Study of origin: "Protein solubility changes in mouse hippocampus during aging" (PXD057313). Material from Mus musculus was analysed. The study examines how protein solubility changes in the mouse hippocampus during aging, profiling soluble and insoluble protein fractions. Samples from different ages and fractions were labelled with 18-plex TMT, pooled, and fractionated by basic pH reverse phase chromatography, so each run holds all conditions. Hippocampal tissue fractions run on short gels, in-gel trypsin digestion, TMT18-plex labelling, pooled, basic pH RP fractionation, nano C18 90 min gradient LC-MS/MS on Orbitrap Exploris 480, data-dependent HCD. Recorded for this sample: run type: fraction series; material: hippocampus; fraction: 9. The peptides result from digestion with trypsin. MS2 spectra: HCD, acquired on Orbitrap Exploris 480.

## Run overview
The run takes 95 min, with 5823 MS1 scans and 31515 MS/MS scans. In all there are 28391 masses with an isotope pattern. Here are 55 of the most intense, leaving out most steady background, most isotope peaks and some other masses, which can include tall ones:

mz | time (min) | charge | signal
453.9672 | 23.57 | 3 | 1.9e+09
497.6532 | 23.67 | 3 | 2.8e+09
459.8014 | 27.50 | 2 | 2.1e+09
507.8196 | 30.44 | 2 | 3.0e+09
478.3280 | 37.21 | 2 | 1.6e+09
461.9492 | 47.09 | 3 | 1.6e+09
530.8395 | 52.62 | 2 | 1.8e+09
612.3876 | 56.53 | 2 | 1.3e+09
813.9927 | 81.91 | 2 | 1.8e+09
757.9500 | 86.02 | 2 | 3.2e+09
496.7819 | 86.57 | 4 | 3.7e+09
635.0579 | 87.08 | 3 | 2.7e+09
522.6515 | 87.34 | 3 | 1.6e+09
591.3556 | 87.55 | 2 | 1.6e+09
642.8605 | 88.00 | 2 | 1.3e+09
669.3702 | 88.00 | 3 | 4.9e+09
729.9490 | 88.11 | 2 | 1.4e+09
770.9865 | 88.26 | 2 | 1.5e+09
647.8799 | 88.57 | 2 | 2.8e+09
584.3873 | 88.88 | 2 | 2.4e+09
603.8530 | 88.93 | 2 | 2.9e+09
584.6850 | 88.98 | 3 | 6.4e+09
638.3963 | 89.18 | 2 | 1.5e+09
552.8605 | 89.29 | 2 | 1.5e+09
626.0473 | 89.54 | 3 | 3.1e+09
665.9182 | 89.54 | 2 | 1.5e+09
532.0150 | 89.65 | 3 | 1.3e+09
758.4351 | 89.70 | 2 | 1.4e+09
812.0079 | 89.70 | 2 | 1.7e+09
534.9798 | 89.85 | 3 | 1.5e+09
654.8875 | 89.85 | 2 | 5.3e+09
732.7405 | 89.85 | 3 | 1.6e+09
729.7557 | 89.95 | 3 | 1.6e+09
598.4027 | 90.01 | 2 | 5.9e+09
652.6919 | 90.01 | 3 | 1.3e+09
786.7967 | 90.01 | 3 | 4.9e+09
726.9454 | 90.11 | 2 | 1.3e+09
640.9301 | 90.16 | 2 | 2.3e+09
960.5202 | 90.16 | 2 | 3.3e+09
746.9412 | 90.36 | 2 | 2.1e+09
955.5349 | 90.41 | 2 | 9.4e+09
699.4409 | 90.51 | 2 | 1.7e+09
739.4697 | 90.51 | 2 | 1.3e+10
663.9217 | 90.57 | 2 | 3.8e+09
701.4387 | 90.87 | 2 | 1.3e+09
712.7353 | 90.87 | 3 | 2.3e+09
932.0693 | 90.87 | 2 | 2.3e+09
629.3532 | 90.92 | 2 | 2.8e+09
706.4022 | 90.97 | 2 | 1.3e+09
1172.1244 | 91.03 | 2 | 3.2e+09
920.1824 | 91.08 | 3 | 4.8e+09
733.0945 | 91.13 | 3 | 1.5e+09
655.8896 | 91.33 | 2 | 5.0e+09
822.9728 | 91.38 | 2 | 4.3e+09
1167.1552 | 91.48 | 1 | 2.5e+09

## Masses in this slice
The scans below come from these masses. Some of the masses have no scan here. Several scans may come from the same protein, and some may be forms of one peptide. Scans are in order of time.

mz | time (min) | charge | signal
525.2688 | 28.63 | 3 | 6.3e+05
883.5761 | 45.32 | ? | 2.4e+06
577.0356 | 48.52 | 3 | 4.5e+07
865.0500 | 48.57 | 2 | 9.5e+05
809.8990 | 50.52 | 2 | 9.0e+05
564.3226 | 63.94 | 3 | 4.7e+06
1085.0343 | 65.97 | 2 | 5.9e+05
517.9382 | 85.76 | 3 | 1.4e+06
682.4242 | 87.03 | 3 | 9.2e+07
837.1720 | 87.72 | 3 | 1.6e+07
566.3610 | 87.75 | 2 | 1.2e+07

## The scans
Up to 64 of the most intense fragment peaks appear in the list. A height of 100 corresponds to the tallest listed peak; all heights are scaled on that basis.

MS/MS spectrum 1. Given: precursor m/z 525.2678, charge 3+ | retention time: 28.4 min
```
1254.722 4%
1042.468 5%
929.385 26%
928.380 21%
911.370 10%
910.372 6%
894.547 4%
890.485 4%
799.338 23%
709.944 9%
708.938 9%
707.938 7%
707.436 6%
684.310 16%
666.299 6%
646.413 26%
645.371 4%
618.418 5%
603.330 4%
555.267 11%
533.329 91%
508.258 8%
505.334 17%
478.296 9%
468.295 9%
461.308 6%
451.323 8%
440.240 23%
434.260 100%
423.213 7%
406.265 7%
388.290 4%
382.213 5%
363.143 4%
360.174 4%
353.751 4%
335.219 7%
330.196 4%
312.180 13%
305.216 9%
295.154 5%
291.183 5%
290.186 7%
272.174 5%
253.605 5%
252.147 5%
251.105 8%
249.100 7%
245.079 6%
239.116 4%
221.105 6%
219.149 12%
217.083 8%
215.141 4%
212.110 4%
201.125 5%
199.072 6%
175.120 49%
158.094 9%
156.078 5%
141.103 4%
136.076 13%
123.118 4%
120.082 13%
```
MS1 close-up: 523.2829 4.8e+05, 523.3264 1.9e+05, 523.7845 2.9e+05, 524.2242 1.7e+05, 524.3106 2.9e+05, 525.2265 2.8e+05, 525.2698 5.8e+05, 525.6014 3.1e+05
Leading candidate: [+304.2071]-EVIEDEDQHR (0.99)
Ion assignments: 434.260 is b1, 533.329 is b2, 175.120 is y1, 646.413 is b3, 799.338 is y6, 440.240 is y3, 928.380 is y7, 505.334 is a2, 684.310 is y5, 312.180 is y2, 555.267 is y4, 158.094 is y1-NH3, 305.216 is whole tag, 217.083 is ED-CO internal, 406.265 is a1, 423.213 is y3-NH3, 666.299 is y5-H2O, 245.079 is ED internal, 910.372 is y7-H2O, 618.418 is a3, 295.154 is y2-NH3, 890.485 is b5, 212.110 is y3-NH3^2+

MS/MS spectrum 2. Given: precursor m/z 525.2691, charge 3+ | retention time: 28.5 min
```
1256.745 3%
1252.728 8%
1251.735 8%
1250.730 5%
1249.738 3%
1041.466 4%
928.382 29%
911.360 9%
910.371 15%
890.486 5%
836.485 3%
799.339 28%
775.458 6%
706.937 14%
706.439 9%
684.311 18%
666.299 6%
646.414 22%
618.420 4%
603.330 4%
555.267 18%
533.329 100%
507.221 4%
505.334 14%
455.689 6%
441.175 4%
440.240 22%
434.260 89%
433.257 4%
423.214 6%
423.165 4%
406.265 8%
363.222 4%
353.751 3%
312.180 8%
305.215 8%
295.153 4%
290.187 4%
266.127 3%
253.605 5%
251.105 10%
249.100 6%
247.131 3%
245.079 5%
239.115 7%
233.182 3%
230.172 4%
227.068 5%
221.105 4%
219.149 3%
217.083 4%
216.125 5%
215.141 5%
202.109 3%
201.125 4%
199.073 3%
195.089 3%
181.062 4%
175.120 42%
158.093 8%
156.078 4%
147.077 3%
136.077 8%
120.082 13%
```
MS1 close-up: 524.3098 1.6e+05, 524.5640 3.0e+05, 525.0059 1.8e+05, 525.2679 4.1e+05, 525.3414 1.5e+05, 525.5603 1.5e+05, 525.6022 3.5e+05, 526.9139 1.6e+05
Same precursor as scan 1 and at about the same time. The peaks in common include that scan's b5, y1, y2, y3, y4, y5, y6 and y7.
Leading candidate: [+304.2071]-EVIEDEDQHR (0.99)
Ion assignments: 533.329 is b2, 434.260 is b1, 175.120 is y1, 928.382 is y7, 799.339 is y6, 646.414 is b3, 440.240 is y3, 684.311 is y5, 555.267 is y4, 910.371 is y7-H2O, 505.334 is a2, 911.360 is y7-NH3, 312.180 is y2, 406.265 is a1, 158.093 is y1-NH3, 305.215 is whole tag, 775.458 is b4, 423.214 is y3-NH3, 666.299 is y5-H2O, 455.689 is y7-H2O^2+, 890.486 is b5, 227.068 is ED-H2O internal, 245.079 is ED internal, 217.083 is ED-CO internal, 295.153 is y2-NH3, 618.420 is a3, 1041.466 is y8, 266.127 is QH internal

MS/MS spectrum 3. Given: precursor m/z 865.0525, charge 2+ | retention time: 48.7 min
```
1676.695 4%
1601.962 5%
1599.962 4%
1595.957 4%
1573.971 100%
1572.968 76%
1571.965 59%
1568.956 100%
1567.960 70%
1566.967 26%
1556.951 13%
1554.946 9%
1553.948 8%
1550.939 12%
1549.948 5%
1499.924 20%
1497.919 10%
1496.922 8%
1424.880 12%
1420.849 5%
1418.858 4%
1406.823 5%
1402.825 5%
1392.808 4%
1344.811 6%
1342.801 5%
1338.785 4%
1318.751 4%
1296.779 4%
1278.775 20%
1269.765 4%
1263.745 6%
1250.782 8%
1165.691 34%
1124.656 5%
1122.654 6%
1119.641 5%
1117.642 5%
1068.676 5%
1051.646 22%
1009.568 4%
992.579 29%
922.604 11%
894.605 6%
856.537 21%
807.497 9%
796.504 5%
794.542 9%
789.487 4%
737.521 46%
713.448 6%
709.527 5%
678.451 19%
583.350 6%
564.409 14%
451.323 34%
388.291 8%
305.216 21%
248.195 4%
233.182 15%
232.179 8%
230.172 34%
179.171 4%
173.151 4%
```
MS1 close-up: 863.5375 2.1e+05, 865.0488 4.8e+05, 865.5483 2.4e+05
Leading candidate: [+304.2071]-K[+304.2071]GQENLK[+304.2071] (0.99)
Ion assignments: 737.521 is b1, 451.323 is y1, 1165.691 is b5, 992.579 is y6, 1051.646 is b4, 305.216 is whole tag, 856.537 is prec-NH3^2+, 1278.775 is b6, 678.451 is y3, 564.409 is y2, 922.604 is b3, 794.542 is b2, 807.497 is y4, 1250.782 is a6, 583.350 is b5^2+, 894.605 is a3, 709.527 is a1, 789.487 is y4-H2O

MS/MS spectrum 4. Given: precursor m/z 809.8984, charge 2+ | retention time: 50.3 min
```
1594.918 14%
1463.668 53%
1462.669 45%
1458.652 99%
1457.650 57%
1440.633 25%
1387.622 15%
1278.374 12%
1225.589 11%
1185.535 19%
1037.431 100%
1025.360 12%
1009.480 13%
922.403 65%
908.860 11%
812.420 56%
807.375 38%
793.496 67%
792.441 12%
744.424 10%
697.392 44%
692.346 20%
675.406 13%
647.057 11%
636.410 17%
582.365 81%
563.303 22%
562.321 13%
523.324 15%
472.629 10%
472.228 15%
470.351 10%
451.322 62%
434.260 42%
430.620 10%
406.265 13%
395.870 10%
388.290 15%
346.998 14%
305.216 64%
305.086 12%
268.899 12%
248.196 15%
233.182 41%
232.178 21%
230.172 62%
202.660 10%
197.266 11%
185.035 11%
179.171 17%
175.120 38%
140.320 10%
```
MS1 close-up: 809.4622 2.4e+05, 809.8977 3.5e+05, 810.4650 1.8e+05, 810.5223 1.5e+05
Leading candidate: [+304.2071]-EEEDDDMK[+304.2071] (0.99)
Ion assignments: 1037.431 is b6, 582.365 is y2, 922.403 is b5, 305.216 is whole tag, 451.322 is y1, 812.420 is y4, 697.392 is y3, 434.260 is b1, 807.375 is b4, 563.303 is b2, 692.346 is b3, 1185.535 is y7, 406.265 is a1

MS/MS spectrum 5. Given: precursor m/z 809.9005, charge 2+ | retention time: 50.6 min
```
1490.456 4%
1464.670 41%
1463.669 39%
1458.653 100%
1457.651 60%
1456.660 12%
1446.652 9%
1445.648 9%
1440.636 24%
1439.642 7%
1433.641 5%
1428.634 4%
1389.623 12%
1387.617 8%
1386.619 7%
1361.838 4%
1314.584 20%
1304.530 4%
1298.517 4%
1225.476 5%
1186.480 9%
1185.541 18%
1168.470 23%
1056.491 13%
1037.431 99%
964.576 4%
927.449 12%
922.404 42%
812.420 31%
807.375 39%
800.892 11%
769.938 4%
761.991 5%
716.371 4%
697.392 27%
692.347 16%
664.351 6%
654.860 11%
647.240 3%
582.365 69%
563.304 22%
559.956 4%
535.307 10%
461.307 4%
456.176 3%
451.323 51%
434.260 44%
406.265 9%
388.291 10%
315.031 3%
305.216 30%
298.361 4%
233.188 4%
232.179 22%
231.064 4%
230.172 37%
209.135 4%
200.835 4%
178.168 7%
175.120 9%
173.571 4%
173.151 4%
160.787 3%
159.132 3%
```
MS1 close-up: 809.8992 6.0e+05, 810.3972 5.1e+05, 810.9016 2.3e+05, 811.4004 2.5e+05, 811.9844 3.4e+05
The same precursor as scan 4 and at about the same time. The peaks in common include that scan's b4, b5, b6, y1, y2, y3, y4 and y7.
Leading candidate: [+304.2071]-EEEDDDMK[+304.2071] (0.99)
Ion assignments: 1037.431 is b6, 582.365 is y2, 451.323 is y1, 434.260 is b1, 922.404 is b5, 807.375 is b4, 812.420 is y4, 305.216 is whole tag, 697.392 is y3, 1168.470 is b7, 563.304 is b2, 1185.541 is y7, 692.347 is b3, 1056.491 is y6, 927.449 is y5, 800.892 is prec-H2O^2+, 535.307 is a2, 406.265 is a1, 664.351 is a3, 231.064 is DD internal

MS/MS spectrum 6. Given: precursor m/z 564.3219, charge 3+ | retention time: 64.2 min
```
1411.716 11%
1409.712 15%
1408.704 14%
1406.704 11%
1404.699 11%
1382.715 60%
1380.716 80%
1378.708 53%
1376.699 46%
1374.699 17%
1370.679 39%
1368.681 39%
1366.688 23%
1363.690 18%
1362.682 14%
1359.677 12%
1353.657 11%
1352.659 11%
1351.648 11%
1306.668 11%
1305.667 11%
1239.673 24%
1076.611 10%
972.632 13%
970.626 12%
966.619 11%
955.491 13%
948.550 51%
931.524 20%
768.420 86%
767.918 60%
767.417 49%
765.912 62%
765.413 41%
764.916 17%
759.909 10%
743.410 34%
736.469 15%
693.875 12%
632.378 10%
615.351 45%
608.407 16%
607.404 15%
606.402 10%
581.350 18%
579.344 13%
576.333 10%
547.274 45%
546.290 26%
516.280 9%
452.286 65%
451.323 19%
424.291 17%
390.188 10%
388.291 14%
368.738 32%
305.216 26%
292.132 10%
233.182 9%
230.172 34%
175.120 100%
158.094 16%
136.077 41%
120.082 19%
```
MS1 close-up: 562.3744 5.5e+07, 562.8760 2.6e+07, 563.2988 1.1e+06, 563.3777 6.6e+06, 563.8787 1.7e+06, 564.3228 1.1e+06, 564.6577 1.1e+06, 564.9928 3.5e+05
Leading candidate: [+304.2071]-FYQPDK[+304.2071]ER (0.99)
Ion assignments: 175.120 is y1, 452.286 is b1, 948.550 is y5, 615.351 is b2, 136.077 is imm. Y, 743.410 is b3, 368.738 is y3^2+, 305.216 is whole tag, 1239.673 is y7, 931.524 is y5-NH3, 120.082 is imm. F, 424.291 is a1, 158.094 is y1-NH3, 736.469 is y3, 955.491 is b5, 1076.611 is y6

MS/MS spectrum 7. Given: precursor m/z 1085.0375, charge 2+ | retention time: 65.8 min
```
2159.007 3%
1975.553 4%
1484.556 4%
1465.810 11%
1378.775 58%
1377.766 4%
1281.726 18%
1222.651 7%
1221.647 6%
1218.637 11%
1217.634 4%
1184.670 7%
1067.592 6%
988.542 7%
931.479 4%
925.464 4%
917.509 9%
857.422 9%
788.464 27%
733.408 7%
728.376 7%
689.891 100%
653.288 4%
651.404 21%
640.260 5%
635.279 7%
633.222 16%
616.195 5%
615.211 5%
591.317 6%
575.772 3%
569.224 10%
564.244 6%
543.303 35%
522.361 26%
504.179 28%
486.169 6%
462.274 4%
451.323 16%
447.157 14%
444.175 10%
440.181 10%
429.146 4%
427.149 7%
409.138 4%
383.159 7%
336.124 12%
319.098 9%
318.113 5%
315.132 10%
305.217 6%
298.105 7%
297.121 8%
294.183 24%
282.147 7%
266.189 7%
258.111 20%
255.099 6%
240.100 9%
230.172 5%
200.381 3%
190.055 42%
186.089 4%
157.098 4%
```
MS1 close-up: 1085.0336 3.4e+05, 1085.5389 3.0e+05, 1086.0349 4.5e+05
Leading candidate: [+42.0106]-M[+15.9949]EQGEASPPVPAEHEAK[+304.2071] (0.99)
Ion assignments: 689.891 is y10^2+, 1378.775 is y10, 190.055 is b1, 504.179 is b4, 788.464 is y4, 522.361 is y2, 294.183 is PPV internal, 651.404 is y3, 258.111 is EQ internal, 1281.726 is y9, 633.222 is b5, 451.323 is y1, 447.157 is b3, 1465.810 is y11, 315.132 is EQG internal, 444.175 is EQGE internal, 440.181 is b4-CH4SO, 569.224 is b5-CH4SO, 240.100 is EQ-H2O internal, 917.509 is y5, 319.098 is b2, 297.121 is EQG-H2O internal, 383.159 is b3-CH4SO, 282.147 is SPP internal, 988.542 is y6, 733.408 is y11^2+, 1184.670 is y8, 635.279 is PAEHEA internal, 255.099 is b2-CH4SO, 486.169 is b4-H2O, 591.317 is PPVPAE internal, 564.244 is PAEHE internal, 305.217 is whole tag, 1067.592 is y7-H2O, 640.260 is b6-CH4SO, 616.195 is b5-NH3, 615.211 is b5-H2O, 429.146 is b3-H2O, 186.089 is QG internal, 462.274 is PPVPA internal

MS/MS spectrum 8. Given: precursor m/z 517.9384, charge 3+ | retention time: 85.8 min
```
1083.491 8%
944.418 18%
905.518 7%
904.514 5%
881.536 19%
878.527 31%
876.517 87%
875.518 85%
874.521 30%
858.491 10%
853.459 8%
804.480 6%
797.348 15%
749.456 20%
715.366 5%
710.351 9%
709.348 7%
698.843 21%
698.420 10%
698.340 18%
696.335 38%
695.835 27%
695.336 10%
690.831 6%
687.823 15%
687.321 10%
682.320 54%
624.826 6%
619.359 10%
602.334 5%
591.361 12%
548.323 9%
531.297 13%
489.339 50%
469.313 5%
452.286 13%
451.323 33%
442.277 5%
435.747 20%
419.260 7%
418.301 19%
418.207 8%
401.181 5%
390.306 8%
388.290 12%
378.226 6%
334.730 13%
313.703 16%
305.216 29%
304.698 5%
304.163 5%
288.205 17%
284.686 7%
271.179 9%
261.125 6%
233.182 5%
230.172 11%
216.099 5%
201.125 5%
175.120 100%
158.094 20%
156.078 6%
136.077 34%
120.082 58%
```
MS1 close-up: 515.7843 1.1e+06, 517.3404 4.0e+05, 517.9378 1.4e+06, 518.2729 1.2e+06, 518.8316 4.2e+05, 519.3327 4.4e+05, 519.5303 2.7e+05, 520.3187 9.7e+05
Leading candidate: [+304.2071]-FRFDYTNER (0.99)
Ion assignments: 175.120 is y1, 120.082 is imm. F, 682.320 is y5, 136.077 is imm. Y, 305.216 is whole tag, 435.747 is b4^2+, 158.094 is y1-NH3, 944.418 is y7, 797.348 is y6, 452.286 is b1, 591.361 is b2-NH3, 1083.491 is y8-NH3, 853.459 is b4-NH3, 418.207 is y3, 624.826 is b7^2+, 304.698 is b2^2+, 304.163 is y2, 401.181 is y3-NH3

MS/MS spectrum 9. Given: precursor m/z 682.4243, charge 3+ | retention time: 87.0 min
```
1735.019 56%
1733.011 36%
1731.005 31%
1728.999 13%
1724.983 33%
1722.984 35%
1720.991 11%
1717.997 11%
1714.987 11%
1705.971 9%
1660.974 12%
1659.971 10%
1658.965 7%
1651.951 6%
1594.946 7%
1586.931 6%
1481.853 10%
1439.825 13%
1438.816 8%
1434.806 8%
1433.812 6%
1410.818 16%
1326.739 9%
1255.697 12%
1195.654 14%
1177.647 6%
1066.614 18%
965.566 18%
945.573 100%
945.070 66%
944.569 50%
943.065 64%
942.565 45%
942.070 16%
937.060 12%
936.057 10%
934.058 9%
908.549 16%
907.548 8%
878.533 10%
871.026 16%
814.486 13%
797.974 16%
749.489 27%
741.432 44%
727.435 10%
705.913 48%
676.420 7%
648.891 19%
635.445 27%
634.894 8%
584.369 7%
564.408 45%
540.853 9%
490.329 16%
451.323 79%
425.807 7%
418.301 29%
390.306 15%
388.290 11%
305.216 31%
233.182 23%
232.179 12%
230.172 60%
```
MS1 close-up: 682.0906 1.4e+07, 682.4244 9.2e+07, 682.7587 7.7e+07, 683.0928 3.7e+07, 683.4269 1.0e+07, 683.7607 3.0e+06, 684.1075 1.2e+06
Leading candidate: [+304.2071]-LK[+304.2071]ETSENALK[+304.2071] (0.99)
Ion assignments: 451.323 is y1, 705.913 is b7^2+, 564.408 is y2, 741.432 is b8^2+, 305.216 is whole tag, 418.301 is b1, 749.489 is y4, 635.445 is y3, 648.891 is b6^2+, 965.566 is y6, 1066.614 is y7, 490.329 is b3^2+, 797.974 is b9^2+, 1410.818 is b7, 390.306 is a1, 1195.654 is y8, 814.486 is y9^2+, 878.533 is y5, 1481.853 is b8, 540.853 is b4^2+, 676.420 is prec-H2O^3+, 425.807 is b2^2+, 1594.946 is b9, 584.369 is b5^2+, 1177.647 is y8-H2O

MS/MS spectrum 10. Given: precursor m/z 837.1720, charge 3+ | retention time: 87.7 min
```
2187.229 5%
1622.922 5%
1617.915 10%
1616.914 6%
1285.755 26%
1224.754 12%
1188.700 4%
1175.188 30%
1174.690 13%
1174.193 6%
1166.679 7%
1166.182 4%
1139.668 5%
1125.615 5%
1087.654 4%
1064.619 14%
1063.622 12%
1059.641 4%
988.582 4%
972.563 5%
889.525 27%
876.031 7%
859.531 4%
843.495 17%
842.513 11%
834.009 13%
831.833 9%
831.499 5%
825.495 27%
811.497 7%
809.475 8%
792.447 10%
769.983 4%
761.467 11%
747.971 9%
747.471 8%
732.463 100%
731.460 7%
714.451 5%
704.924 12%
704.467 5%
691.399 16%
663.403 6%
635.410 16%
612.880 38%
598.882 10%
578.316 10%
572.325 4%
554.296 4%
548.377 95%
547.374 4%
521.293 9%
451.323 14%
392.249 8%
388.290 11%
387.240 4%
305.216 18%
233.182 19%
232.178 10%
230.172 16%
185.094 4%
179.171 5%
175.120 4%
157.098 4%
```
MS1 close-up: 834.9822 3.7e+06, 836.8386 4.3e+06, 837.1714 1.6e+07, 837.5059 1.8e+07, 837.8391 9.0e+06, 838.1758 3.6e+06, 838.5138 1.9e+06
Leading candidate: [+304.2071]-SEGITK[+304.2071]PSLQQPSPK[+304.2071] (0.99)
Ion assignments: 732.463 is y4, 548.377 is y2, 612.880 is b6^2+, 889.525 is b11^2+, 825.495 is b10^2+, 1285.755 is y9, 305.216 is whole tag, 843.495 is y5-NH3, 635.410 is y3, 691.399 is b4, 451.323 is y1, 1224.754 is b6, 704.924 is b8^2+, 842.513 is y5-H2O, 761.467 is b9^2+, 578.316 is b3, 792.447 is b5, 521.293 is b2, 831.833 is prec-NH3^3+ iso1, 392.249 is b1, 663.403 is a4, 714.451 is y4-H2O, 972.563 is b13-H2O^2+, 704.467 is GITK[+304.2071] internal, 831.499 is prec-NH3^3+, 988.582 is y6, 859.531 is y10^2+, 554.296 is PSLQQ internal, 185.094 is PS internal, 1059.641 is y14^2+, 157.098 is PS-CO internal, 1188.700 is y8

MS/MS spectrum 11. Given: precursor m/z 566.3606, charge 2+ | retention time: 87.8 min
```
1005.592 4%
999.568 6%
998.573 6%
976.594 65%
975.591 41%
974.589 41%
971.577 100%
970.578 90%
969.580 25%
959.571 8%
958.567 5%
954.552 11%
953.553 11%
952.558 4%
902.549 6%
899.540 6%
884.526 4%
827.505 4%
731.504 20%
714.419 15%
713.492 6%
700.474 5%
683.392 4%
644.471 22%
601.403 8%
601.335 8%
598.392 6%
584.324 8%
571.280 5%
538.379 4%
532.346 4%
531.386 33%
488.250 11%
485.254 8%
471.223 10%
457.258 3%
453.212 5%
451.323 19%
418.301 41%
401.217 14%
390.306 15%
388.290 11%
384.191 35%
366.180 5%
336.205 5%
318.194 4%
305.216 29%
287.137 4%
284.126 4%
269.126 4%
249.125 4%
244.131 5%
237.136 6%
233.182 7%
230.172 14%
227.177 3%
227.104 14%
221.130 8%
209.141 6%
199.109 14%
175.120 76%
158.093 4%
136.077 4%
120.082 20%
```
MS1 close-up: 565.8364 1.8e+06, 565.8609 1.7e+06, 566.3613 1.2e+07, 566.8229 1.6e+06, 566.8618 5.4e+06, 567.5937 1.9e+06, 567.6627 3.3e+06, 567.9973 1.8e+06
Leading candidate: [+304.2071]-ILLSPER (0.85); or [+304.2071]-LLLSPER (0.10)
Ion assignments under the best match: 175.120 is y1, 418.301 is b1, 384.191 is y3-NH3, 531.386 is b2, 305.216 is whole tag, 644.471 is b3, 731.504 is b4, 714.419 is y6, 390.306 is a1, 401.217 is y3, 488.250 is y4, 471.223 is y4-NH3, 601.335 is y5, 713.492 is b4-H2O, 158.093 is y1-NH3, 287.137 is y2-NH3

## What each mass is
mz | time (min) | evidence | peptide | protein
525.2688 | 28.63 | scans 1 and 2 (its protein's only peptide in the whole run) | [+304.2071]-EVIEDEDQHR | Gpr68 (rests on one peptide)
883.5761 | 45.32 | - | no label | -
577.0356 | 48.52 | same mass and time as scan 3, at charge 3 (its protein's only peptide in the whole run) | [+304.2071]-K[+304.2071]GQENLK[+304.2071] | Strn4 (or a close relative) (rests on one peptide)
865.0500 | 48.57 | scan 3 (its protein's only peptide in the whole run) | [+304.2071]-K[+304.2071]GQENLK[+304.2071] | Strn4 (or a close relative) (rests on one peptide)
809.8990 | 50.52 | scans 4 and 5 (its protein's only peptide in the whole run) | [+304.2071]-EEEDDDMK[+304.2071] | Chmp4b (rests on one peptide)
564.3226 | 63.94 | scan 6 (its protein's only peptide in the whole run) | [+304.2071]-FYQPDK[+304.2071]ER | Pla2g7 (rests on one peptide)
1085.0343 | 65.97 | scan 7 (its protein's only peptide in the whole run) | [+42.0106]-M[+15.9949]EQGEASPPVPAEHEAK[+304.2071] | Arhgef10 (rests on one peptide)
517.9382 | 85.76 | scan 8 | [+304.2071]-FRFDYTNER | Polr2a
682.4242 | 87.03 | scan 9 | [+304.2071]-LK[+304.2071]ETSENALK[+304.2071] | Hspa4l
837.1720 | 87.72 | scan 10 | [+304.2071]-SEGITK[+304.2071]PSLQQPSPK[+304.2071] | Pclo
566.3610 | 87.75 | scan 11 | [+304.2071]-ILLSPER | Polr2a (or a close relative)

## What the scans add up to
- Scans 8 and 11: 2 peptides of DNA-directed RNA polymerase II subunit RPB1 (Polr2a, P08775). These scans cover residues 214-220 and 920-928 of its 1970 residues. 1 of the peptides could also come from a close relative.